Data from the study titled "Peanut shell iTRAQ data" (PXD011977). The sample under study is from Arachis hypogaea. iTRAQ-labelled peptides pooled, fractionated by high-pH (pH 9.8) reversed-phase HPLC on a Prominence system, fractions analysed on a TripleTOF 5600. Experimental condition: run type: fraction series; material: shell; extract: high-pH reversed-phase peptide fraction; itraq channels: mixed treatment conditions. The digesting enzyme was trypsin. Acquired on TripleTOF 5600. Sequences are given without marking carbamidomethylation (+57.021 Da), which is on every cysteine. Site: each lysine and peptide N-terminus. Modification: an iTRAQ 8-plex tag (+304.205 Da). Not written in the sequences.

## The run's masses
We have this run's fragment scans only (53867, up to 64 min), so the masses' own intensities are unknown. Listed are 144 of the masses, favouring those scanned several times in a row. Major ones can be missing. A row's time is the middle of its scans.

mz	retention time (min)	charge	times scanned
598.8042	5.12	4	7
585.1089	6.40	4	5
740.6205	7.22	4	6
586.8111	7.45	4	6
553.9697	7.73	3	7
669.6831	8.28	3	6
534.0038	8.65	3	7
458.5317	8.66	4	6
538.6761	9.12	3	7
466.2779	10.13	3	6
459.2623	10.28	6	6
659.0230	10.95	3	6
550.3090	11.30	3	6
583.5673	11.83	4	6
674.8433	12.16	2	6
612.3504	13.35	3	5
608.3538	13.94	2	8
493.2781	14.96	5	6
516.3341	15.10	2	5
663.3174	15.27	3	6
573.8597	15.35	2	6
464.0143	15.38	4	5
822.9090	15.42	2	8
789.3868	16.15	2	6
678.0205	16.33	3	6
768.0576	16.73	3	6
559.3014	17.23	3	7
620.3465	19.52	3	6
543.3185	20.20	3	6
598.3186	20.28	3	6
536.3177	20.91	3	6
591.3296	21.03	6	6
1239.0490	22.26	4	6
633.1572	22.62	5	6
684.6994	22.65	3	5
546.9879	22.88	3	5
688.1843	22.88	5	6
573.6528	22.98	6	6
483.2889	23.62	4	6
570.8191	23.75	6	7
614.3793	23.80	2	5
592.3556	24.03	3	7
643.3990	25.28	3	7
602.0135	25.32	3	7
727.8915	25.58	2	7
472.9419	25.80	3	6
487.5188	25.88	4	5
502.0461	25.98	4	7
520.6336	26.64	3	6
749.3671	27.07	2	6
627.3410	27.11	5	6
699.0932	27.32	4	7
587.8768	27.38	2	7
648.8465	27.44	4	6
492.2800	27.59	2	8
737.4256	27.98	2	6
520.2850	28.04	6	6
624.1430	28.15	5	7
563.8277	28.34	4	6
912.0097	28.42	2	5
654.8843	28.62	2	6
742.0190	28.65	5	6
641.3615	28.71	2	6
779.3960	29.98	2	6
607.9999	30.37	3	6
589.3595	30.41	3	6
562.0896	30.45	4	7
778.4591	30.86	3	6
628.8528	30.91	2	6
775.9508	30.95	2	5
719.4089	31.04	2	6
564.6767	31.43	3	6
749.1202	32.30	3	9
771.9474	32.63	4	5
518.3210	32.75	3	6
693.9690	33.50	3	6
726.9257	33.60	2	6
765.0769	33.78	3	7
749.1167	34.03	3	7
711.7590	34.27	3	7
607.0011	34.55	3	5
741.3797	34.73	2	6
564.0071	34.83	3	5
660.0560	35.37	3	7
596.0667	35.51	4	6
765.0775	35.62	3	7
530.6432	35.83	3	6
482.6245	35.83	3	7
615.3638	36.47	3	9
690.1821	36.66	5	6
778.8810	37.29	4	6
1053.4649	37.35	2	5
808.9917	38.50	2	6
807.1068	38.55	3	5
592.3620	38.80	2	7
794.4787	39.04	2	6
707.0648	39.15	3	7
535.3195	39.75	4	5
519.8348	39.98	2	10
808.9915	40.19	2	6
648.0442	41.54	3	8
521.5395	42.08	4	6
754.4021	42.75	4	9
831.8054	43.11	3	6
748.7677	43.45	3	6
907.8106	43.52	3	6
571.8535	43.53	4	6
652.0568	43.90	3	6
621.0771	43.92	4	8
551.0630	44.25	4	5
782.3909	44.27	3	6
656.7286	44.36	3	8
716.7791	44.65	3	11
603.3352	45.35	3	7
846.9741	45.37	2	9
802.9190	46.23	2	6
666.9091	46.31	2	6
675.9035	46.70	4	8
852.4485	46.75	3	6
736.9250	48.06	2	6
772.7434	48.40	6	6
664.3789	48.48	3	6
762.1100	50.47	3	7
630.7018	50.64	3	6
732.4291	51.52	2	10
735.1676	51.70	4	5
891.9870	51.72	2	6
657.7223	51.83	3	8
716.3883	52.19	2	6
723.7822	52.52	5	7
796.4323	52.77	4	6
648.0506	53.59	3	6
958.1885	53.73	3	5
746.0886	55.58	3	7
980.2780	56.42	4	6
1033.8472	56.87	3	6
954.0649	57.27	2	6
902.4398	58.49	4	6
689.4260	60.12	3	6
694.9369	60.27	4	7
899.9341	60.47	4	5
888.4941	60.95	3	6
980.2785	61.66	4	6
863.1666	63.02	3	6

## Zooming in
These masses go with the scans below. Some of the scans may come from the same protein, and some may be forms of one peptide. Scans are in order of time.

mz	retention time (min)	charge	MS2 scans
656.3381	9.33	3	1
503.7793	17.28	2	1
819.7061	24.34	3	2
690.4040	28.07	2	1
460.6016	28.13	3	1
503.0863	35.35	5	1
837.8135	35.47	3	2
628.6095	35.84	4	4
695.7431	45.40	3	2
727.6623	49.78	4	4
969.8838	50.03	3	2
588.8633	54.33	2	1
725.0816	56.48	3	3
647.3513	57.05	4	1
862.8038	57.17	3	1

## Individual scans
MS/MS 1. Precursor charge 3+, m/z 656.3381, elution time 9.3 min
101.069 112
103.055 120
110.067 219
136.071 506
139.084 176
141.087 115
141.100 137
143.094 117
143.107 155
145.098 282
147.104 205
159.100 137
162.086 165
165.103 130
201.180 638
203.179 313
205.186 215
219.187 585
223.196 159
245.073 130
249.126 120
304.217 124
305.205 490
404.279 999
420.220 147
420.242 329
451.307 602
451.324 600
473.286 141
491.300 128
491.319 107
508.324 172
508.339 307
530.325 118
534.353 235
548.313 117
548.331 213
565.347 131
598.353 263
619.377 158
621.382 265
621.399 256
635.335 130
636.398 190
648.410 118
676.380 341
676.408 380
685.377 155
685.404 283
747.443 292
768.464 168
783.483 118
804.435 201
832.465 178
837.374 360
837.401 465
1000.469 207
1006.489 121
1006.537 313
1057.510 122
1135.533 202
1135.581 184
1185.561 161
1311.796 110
Peaks accounted for: y1 +K at 451.324, y2 +M[Oxidation] at 598.353, y3 +S at 685.377, y4 +F at 832.465, b1 +V at 404.279, b2 +S at 491.319, b3 +G at 548.331, b4 +Q at 676.380, b5 +A at 747.443, b9 at 1135.533, y2-CH4SO at 534.353, y3-CH4SO at 621.382, b3-H2O at 530.325
Likeliest peptide: VSGQAGSDEFSM[Oxidation]K
Certainty: 99%
Source protein: Major facilitator superfamily (MFS) profile domain-containing protein (Ahy_A06g030758, A0A445CXA7)

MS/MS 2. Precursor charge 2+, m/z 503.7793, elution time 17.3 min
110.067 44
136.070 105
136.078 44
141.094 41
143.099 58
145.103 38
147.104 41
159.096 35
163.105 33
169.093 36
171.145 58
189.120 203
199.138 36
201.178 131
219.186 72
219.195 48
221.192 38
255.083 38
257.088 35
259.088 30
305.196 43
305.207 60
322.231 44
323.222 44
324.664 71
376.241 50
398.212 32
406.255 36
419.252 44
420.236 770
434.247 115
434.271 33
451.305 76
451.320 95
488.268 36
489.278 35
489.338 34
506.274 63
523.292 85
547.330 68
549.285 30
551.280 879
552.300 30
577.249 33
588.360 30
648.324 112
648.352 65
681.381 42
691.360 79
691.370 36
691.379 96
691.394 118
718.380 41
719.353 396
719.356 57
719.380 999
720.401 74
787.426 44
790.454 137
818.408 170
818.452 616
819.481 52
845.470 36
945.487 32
Peaks accounted for: y2 +VA at 189.120, b1 +D at 420.236, b2 +M at 551.280, b3 +P at 648.324, b4 +A at 719.380, b5 +V at 818.452, a2 at 523.292, a4 at 691.370
Likeliest peptide: DMPAVVA
Certainty: 80%
Alternative assignments: other, 20%
Source protein: UDP-glucose 6-dehydrogenase (Ahy_A04g017558, A0A445DBF2), if the peptide is right

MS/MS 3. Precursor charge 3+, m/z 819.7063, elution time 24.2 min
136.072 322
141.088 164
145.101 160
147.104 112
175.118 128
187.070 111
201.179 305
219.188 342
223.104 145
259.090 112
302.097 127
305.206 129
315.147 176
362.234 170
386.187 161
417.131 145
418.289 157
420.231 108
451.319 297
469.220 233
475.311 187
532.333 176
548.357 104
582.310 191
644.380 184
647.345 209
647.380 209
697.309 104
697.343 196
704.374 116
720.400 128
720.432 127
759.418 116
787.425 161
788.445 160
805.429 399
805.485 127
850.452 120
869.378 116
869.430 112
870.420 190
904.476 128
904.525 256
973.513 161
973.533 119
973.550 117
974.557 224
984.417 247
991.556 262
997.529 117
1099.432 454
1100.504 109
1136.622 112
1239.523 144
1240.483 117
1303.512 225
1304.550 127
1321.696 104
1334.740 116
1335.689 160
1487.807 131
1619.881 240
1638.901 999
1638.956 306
Peaks accounted for: y1 +R at 175.118, y3 +YM at 469.220, y4 +I at 582.310, y5 +D at 697.343, y7 +GD at 869.378, y8 +D at 984.417, y9 +D at 1099.432, y11 +GM[Oxidation] at 1303.512, b1 +G at 362.234, b2 +I at 475.311, b3 +G at 532.333, b6 +DGT at 805.429, b6-H2O at 787.425, b8-H2O at 973.533
Likeliest peptide: GIGDGTVSYGM[Oxidation]DDGDDIYMR
Certainty: 99%
Source protein: UBC core domain-containing protein (Ahy_A02g005656, A0A445E7J6)

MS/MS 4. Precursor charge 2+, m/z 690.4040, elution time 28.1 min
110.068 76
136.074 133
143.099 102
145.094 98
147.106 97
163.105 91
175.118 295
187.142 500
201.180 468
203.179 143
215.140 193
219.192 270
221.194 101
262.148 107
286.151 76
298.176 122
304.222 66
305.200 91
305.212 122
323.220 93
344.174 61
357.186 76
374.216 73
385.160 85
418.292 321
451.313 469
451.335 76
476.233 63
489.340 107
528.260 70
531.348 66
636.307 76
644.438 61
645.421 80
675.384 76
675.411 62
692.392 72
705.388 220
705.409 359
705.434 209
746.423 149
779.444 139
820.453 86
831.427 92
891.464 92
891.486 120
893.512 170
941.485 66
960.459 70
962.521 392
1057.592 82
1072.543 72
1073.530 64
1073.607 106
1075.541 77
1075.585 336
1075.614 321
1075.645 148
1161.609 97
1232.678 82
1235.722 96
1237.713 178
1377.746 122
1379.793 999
Peaks accounted for: y1 +R at 175.118, y3 +AQ at 374.216, y6 +AFL at 705.409, y8 +AN[Deamidated] at 891.464, y9 +A at 962.521, b1 +L at 418.292, b2 +A at 489.340, b4 +AN[Deamidated] at 675.411, b5 +A at 746.423, b6 +F at 893.512, y2-NH3 at 286.151, y3-NH3 at 357.186, p at 1379.793, intact tag at 305.212
Likeliest peptide: LAAN[Deamidated]AFLAQR
Certainty: 99%
Source protein: UDP-glucose 6-dehydrogenase (Ahy_A04g017558, A0A445DBF2)

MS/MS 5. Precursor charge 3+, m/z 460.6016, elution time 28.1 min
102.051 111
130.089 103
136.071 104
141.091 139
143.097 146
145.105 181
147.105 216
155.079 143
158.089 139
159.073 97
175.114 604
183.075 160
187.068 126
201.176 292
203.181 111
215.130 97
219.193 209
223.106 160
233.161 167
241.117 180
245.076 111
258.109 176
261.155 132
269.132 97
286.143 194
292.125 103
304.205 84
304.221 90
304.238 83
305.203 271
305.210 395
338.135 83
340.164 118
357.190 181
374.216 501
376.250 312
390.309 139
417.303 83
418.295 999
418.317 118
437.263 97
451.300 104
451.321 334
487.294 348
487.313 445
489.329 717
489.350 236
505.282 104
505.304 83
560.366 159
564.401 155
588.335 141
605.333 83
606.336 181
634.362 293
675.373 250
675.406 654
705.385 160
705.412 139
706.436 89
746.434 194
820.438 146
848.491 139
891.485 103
Same neutral mass as scan 4, in a different charge state and at about the same time. The peaks in common include scan 4's b1, b2, b4, b5, y3, y6 and y8.
Peaks accounted for: y3 +AQR at 374.216, y4 +L at 487.294, y5 +F at 634.362, y6 +A at 705.412, y7 +N[Deamidated] at 820.438, y8 +A at 891.485, b1 +L at 418.295, b2 +A at 489.329, b3 +A at 560.366, b4 +N[Deamidated] at 675.406, b5 +A at 746.434, y3-NH3 at 357.190, a1 at 390.309, int AAN[Deamidated] at 258.109, intact tag at 305.210
Likeliest peptide: LAAN[Deamidated]AFLAQR
Certainty: 99%
Source protein: UDP-glucose 6-dehydrogenase (Ahy_A04g017558, A0A445DBF2)

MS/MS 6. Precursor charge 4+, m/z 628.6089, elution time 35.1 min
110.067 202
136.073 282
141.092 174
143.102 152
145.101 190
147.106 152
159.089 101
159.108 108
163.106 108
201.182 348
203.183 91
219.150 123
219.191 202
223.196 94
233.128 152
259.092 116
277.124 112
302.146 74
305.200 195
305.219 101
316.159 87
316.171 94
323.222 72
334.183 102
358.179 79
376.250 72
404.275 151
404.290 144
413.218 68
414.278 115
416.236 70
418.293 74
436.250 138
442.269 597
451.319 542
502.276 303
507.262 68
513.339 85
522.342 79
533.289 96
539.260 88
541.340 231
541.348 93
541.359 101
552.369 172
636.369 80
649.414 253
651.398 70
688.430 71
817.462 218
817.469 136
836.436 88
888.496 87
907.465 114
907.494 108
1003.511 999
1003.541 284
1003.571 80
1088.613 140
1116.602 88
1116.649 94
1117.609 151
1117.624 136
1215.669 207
Peaks accounted for: y1 +K at 451.319, y2 +T at 552.369, y3 +P at 649.414, b1 +H at 442.269, b2 +V at 541.340, b4 +FE at 817.462, b5 +A at 888.496, b6 +D at 1003.511, b7 +I at 1116.602, b8 +V at 1215.669, a1 at 414.278, a2 at 513.339, a7 at 1088.613
Likeliest peptide: HVFEADIVFVSVNTPTK
Certainty: 99%
Source protein: UDP-glucose 6-dehydrogenase (Ahy_A04g017558, A0A445DBF2)

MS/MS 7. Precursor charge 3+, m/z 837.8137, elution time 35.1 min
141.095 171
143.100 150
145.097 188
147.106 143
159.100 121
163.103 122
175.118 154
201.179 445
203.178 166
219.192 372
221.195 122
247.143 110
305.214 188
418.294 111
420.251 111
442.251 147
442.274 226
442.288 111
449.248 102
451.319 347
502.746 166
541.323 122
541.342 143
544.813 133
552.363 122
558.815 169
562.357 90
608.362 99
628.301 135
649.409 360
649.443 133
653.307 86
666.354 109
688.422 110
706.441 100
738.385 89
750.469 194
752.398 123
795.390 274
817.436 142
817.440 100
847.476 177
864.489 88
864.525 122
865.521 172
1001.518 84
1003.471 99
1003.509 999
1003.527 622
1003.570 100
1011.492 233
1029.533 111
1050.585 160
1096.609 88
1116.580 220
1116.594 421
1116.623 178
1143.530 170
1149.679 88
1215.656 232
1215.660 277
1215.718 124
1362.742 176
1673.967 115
Same neutral mass as scan 6, at another charge and at about the same time. Recurring here: scan 6's b1, b2, b6, b7, b8, y1, y2 and y3.
Peaks accounted for: y1 +K at 451.319, y2 +T at 552.363, y3 +P at 649.409, y4 +T at 750.469, y5 +N at 864.525, y8 +VSV at 1149.679, b1 +H at 442.274, b2 +V at 541.342, b3 +F at 688.422, b4 +E at 817.440, b6 +AD at 1003.509, b7 +I at 1116.594, b8 +V at 1215.660, b9 +F at 1362.742, y5-NH3 at 847.476, intact tag at 305.214
Likeliest peptide: HVFEADIVFVSVNTPTK
Certainty: 99%
Source protein: UDP-glucose 6-dehydrogenase (Ahy_A04g017558, A0A445DBF2)

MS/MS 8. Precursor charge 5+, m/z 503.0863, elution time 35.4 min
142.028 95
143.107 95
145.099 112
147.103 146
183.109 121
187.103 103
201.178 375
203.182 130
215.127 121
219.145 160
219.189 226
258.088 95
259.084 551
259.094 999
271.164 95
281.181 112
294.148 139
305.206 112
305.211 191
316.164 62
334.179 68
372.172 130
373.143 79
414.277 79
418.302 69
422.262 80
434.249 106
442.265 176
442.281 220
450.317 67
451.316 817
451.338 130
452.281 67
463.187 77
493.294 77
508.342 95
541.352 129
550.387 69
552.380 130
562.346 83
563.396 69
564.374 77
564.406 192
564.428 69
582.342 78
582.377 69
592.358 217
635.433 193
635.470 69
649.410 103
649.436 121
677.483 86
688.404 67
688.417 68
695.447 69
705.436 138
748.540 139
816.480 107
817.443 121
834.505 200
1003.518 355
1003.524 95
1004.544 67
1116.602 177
The same neutral mass as scan 6, at another charge and at about the same time. The peaks in common include that scan's b1, b4, b6, b7, y1 and y3.
Peaks accounted for: y1 +K at 451.316, y3 +PT at 649.410, b1 +H at 442.265, b3 +VF at 688.404, b4 +E at 817.443, b6 +AD at 1003.518, b7 +I at 1116.602, a1 at 414.277, intact tag at 305.211
Likeliest peptide: HVFEADIVFVSVNTPTK
Certainty: 90%
Source protein: UDP-glucose 6-dehydrogenase (Ahy_A04g017558, A0A445DBF2)

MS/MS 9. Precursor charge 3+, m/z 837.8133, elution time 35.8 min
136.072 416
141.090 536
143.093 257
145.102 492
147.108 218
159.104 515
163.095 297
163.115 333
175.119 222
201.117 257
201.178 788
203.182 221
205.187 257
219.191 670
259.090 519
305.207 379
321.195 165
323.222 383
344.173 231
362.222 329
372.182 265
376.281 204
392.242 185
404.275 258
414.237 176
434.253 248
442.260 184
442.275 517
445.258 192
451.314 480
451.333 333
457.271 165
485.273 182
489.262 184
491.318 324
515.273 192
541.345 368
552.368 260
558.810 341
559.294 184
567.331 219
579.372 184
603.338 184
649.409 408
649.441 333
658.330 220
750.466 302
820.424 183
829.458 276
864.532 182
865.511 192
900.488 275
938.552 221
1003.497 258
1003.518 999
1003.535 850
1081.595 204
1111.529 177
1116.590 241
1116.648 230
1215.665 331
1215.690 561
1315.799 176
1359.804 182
The same precursor as scan 7. Shared peaks include scan 7's b2, b6, b7, b8, y1, y2, y3 and y4.
Peaks accounted for: y1 +K at 451.314, y2 +T at 552.368, y3 +P at 649.409, y4 +T at 750.466, b1 +H at 442.275, b2 +V at 541.345, b6 at 1003.518, b7 +I at 1116.590, b7++ at 558.810, b8 +V at 1215.665
Likeliest peptide: HVFEADIVFVSVNTPTK
Certainty: 99%
Source protein: UDP-glucose 6-dehydrogenase (Ahy_A04g017558, A0A445DBF2)

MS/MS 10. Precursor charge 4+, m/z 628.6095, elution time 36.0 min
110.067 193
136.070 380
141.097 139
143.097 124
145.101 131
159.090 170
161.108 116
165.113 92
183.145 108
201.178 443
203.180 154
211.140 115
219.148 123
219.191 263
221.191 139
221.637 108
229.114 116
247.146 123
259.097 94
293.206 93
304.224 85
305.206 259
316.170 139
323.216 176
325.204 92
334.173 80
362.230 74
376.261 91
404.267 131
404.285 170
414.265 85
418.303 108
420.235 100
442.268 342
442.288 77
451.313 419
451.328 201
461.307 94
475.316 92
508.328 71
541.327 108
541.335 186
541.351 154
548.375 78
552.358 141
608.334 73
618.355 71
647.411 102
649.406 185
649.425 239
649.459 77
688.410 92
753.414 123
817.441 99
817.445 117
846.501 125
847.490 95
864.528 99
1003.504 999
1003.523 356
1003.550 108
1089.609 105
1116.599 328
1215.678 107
Same precursor as scan 6. Recurring here: that scan's b2, b4, b6, b7, b8, y1, y2 and y3.
Peaks accounted for: y1 +K at 451.313, y2 +T at 552.358, y3 +P at 649.425, b1 +H at 442.268, b1++ at 221.637, b2 +V at 541.335, b3 +F at 688.410, b4 +E at 817.445, b6 +AD at 1003.523, b7 +I at 1116.599, b8 +V at 1215.678, b8++ at 608.334, y5-H2O at 846.501, y5-NH3 at 847.490, int FVS at 334.173
Likeliest peptide: HVFEADIVFVSVNTPTK
Certainty: 99%
Source protein: UDP-glucose 6-dehydrogenase (Ahy_A04g017558, A0A445DBF2)

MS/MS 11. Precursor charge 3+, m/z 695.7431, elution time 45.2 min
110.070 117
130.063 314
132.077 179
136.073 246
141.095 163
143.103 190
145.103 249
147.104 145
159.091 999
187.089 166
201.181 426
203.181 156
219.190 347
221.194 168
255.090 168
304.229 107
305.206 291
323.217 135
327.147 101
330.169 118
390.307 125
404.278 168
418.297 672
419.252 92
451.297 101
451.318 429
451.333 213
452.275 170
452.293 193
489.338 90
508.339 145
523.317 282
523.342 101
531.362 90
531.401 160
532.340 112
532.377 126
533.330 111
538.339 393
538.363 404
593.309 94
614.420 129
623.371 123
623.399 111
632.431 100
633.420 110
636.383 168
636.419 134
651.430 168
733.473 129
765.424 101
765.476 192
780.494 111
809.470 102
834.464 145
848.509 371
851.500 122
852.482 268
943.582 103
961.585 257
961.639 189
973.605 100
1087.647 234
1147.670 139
Peaks accounted for: y1 +K at 451.318, y3 +LS at 651.430, y5 +AE at 851.500, y12++ at 834.464, b1 +I at 418.297, b3 +LT at 632.431, b4 +T at 733.473, b5 +N[Deamidated] at 848.509, b6 +L at 961.585, b7 +W at 1147.670, y3-H2O at 633.420, b3-H2O at 614.420, b6-H2O at 943.582, a1 at 390.307, int TN[Deamidated]L at 330.169, Imm-W at 159.091
Likeliest peptide: ILTTN[Deamidated]LWSAELSK
Certainty: 98%
Source protein: UDP-glucose 6-dehydrogenase (Ahy_A04g017558, A0A445DBF2)

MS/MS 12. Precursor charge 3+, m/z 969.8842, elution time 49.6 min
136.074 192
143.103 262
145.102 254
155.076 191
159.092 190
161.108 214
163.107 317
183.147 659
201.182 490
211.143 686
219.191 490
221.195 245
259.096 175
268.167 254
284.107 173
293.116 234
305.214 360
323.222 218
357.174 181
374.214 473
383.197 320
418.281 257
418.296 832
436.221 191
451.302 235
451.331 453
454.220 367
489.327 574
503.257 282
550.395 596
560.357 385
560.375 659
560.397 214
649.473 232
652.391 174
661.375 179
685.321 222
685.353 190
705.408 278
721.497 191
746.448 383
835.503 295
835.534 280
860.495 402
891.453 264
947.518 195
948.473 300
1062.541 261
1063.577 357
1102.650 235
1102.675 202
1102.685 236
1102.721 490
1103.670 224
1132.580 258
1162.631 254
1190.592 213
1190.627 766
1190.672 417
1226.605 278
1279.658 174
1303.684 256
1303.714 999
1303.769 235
Peaks accounted for: y2 +VK at 550.395, y5 +DAV at 835.534, y8 +PGL at 1102.675, b1 +I at 418.296, b2 +A at 489.327, b3 +A at 560.375, b4 +W at 746.448, b5 +N at 860.495, b6 +S at 947.518, b7 +D at 1062.541, b8 +Q at 1190.627, b9 +L at 1303.684, int PGL at 268.167, int DQL at 357.174, Imm-Y at 136.074, Imm-W at 159.092, intact tag at 305.214, y8 isotope at 1103.670
Likeliest peptide: IAAWNSDQLPIYEPGLDAVVK
Certainty: 99%
Source protein: UDP-glucose 6-dehydrogenase (Ahy_A04g017558, A0A445DBF2)

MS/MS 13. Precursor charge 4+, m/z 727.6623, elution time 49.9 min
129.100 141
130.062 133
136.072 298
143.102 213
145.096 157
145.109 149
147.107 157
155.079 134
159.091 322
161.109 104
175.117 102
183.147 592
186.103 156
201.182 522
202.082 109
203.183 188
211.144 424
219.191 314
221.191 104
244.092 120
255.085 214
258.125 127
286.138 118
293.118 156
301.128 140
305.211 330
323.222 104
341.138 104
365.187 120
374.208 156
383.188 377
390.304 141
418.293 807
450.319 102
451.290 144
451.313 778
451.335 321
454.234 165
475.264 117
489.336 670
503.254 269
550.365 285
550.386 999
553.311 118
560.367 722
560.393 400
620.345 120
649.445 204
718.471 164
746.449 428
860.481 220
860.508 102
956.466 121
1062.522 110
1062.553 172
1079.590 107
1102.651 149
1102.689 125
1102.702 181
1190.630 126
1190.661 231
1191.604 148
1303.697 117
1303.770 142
Same neutral mass as scan 12, at another charge and at about the same time. Shared peaks include scan 12's b3, b4, b5, b7, b8, b9, y2 and y8.
Peaks accounted for: y1 +K at 451.313, y2 +V at 550.386, y3 +V at 649.445, y8 at 1102.689, b1 +I at 418.293, b2 +A at 489.336, b3 +A at 560.367, b4 +W at 746.449, b5 +N at 860.481, b7 +SD at 1062.553, b8 +Q at 1190.630, b9 +L at 1303.697, a1 at 390.304, int GLD at 286.138, int PIY at 374.208, Imm-W at 159.091, intact tag at 305.211
Likeliest peptide: IAAWNSDQLPIYEPGLDAVVK
Certainty: 99%
Source protein: UDP-glucose 6-dehydrogenase (Ahy_A04g017558, A0A445DBF2)

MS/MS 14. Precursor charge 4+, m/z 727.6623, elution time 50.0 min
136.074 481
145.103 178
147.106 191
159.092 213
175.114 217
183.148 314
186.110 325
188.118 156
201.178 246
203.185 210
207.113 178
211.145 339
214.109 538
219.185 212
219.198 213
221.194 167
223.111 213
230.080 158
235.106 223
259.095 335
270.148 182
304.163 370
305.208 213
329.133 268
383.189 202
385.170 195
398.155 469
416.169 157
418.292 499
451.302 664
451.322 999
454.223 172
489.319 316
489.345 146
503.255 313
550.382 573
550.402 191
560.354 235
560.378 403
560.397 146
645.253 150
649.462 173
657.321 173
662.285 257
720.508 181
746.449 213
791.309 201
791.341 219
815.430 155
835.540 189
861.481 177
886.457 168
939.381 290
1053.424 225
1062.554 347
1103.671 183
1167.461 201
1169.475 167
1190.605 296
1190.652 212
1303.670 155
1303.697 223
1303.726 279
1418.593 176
The same precursor as scan 13 and at about the same time. Recurring here: scan 13's b1, b3, b4, b7, b8, b9, y1 and y2.
Peaks accounted for: y1 +K at 451.322, y2 +V at 550.382, y3 +V at 649.462, b1 +I at 418.292, b3 +AA at 560.378, b4 +W at 746.449, b7 +NSD at 1062.554, b8 +Q at 1190.605, b9 +L at 1303.697, int PIYE at 503.255, int PIYEPG at 657.321, Imm-Y at 136.074, Imm-W at 159.092
Likeliest peptide: IAAWNSDQLPIYEPGLDAVVK
Certainty: 90%
Source protein: UDP-glucose 6-dehydrogenase (Ahy_A04g017558, A0A445DBF2)

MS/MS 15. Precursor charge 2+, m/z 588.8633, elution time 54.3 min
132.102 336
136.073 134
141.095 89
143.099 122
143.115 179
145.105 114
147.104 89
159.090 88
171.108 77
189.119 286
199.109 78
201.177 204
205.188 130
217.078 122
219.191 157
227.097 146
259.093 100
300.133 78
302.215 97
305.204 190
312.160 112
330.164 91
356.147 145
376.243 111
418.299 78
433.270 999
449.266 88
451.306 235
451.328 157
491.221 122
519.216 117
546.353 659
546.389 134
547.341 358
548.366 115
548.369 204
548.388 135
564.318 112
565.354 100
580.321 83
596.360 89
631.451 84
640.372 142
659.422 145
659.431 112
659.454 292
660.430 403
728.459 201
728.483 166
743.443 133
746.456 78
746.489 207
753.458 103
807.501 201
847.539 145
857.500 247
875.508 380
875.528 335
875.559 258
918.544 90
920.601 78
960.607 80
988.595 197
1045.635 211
Peaks accounted for: y1 +L at 132.102, b1 +Q at 433.270, b2 +L at 546.353, b3 +L at 659.431, b5 +SE at 875.508, b6 +L at 988.595, b7 +G at 1045.635, b4-H2O at 728.459, b5-H2O at 857.500, a3 at 631.451, int LSE at 330.164
Likeliest peptide: QLLSELGL
Certainty: 95%
Source protein: ATP phosphoribosyltransferase (Ahy_A04g021397, A0A445DK65)

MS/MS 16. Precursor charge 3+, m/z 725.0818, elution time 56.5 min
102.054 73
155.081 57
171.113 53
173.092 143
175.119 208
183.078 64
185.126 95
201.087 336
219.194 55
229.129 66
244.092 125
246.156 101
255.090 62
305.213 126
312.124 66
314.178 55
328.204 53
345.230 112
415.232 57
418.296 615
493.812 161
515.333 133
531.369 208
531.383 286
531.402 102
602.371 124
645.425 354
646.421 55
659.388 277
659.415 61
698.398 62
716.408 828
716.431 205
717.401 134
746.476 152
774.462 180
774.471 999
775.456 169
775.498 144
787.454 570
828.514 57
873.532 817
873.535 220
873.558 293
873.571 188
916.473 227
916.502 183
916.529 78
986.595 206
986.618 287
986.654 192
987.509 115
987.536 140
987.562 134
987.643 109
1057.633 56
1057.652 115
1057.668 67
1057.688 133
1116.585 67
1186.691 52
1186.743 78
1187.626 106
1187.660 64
Peaks accounted for: y1 +R at 175.119, y2 +A at 246.156, y3 +V at 345.230, y5 +GI at 515.333, y6 +S at 602.371, y7 +G at 659.388, y8 +G at 716.408, y9 +A at 787.454, y10 +E at 916.473, y11 +A at 987.509, y12 +E at 1116.585, b1 +L at 418.296, b2 +I at 531.383, b3 +N at 645.425, b4 +E at 774.462, b5 +V at 873.535, b6 +L at 986.618, b7 +A at 1057.652, b8 +E at 1186.691, y2-NH3 at 229.129, y3-NH3 at 328.204, y8-H2O at 698.398, a4 at 746.476, int GI at 171.113, int AE-CO at 173.092, int AE-H2O at 183.078, int AE at 201.087, int NE at 244.092, Imm-E at 102.054, intact tag at 305.213
Likeliest peptide: LINEVLAEAEAGGSGIVAR
Certainty: 99%
Source protein: Major facilitator superfamily (MFS) profile domain-containing protein (Ahy_A06g030758, A0A445CXA7)

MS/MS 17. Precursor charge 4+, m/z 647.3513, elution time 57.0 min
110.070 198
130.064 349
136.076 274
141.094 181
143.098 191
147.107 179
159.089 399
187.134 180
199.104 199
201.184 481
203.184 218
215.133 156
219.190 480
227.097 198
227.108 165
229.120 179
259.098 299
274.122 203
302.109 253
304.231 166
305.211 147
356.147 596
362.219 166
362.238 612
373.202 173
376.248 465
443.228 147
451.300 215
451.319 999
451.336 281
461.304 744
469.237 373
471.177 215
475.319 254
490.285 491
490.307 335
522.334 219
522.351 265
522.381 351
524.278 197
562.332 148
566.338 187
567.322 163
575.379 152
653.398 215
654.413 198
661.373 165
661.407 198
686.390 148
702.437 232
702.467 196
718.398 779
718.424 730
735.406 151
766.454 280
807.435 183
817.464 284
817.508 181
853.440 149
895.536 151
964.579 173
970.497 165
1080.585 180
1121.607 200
Peaks accounted for: y1 +K at 451.319, y2 +A at 522.351, y3 +M at 653.398, y5 +EL at 895.536, y7 +PE at 1121.607, y9++ +SI at 661.373, b1 +A at 376.248, b2 +N at 490.285, b4 +LD at 718.398, b5 +V at 817.464, a3 at 575.379, Imm-W at 159.089, intact tag at 305.211
Likeliest peptide: ANLDVFDWSIPEELMAK
Certainty: 99%
Source protein: NADP-dependent oxidoreductase domain-containing protein (Ahy_B02g060783, A0A445AJH5)

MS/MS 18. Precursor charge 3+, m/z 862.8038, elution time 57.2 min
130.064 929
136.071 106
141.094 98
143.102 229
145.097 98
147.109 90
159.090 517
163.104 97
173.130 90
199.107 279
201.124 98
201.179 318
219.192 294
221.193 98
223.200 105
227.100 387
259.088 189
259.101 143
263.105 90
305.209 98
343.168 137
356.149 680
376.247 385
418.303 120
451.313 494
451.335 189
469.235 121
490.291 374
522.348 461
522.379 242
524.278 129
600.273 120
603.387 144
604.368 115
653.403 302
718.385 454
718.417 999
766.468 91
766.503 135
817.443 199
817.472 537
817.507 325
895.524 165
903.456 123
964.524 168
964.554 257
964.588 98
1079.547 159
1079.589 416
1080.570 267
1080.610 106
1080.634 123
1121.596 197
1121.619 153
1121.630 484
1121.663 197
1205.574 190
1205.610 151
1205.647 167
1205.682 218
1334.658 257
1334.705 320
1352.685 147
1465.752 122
The same neutral mass as scan 17, in a different charge state and at about the same time. The peaks in common include that scan's b1, b2, b5, y1, y2, y3, y5 and y7.
Peaks accounted for: y1 +K at 451.313, y2 +A at 522.348, y3 +M at 653.403, y4 +L at 766.468, y5 +E at 895.524, y7 +PE at 1121.619, b1 +A at 376.247, b2 +N at 490.291, b3 +L at 603.387, b4 +D at 718.417, b5 +V at 817.472, b6 +F at 964.554, b7 +D at 1079.547, b9 +WS at 1352.685, b10 +I at 1465.752, b9-H2O at 1334.658, int PEELM at 600.273, Imm-W at 159.090
Likeliest peptide: ANLDVFDWSIPEELMAK
Certainty: 99%
Source protein: NADP-dependent oxidoreductase domain-containing protein (Ahy_B02g060783, A0A445AJH5)

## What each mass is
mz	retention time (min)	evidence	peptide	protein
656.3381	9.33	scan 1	VSGQAGSDEFSM[Oxidation]K	Major facilitator superfamily (MFS) profile domain-containing protein (A0A445CXA7)
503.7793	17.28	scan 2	DMPAVVA (uncertain)	UDP-glucose 6-dehydrogenase (A0A445DBF2), if the peptide is right
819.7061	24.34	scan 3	GIGDGTVSYGM[Oxidation]DDGDDIYMR	UBC core domain-containing protein (A0A445E7J6)
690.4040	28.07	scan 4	LAAN[Deamidated]AFLAQR	UDP-glucose 6-dehydrogenase (A0A445DBF2)
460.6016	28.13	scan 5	LAAN[Deamidated]AFLAQR	UDP-glucose 6-dehydrogenase (A0A445DBF2)
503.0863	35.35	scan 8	HVFEADIVFVSVNTPTK	UDP-glucose 6-dehydrogenase (A0A445DBF2)
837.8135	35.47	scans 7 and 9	HVFEADIVFVSVNTPTK	UDP-glucose 6-dehydrogenase (A0A445DBF2)
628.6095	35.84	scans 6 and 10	HVFEADIVFVSVNTPTK	UDP-glucose 6-dehydrogenase (A0A445DBF2)
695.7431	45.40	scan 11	ILTTN[Deamidated]LWSAELSK	UDP-glucose 6-dehydrogenase (A0A445DBF2)
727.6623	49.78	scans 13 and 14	IAAWNSDQLPIYEPGLDAVVK	UDP-glucose 6-dehydrogenase (A0A445DBF2)
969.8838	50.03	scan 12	IAAWNSDQLPIYEPGLDAVVK	UDP-glucose 6-dehydrogenase (A0A445DBF2)
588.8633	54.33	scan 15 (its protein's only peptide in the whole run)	QLLSELGL	ATP phosphoribosyltransferase (A0A445DK65) (rests on one peptide)
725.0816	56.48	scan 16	LINEVLAEAEAGGSGIVAR	Major facilitator superfamily (MFS) profile domain-containing protein (A0A445CXA7)
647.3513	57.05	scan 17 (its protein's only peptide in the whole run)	ANLDVFDWSIPEELMAK	NADP-dependent oxidoreductase domain-containing protein (A0A445AJH5) (rests on one peptide)
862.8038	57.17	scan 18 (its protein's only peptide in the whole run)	ANLDVFDWSIPEELMAK	NADP-dependent oxidoreductase domain-containing protein (A0A445AJH5) (rests on one peptide)

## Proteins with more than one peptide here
- Scans 1 and 16: 2 peptides of Major facilitator superfamily (MFS) profile domain-containing protein (Ahy_A06g030758, A0A445CXA7). These scans cover residues 190-208 and 210-222 of its 1181 residues.
- Scans 4, 5, 6, 7, 8, 9, 10, 11, 12, 13 and 14: 4 peptides of UDP-glucose 6-dehydrogenase (Ahy_A04g017558, A0A445DBF2). These scans cover residues 49-69, 85-101 and 214-236 of its 491 residues. Scan 2 may belong here too.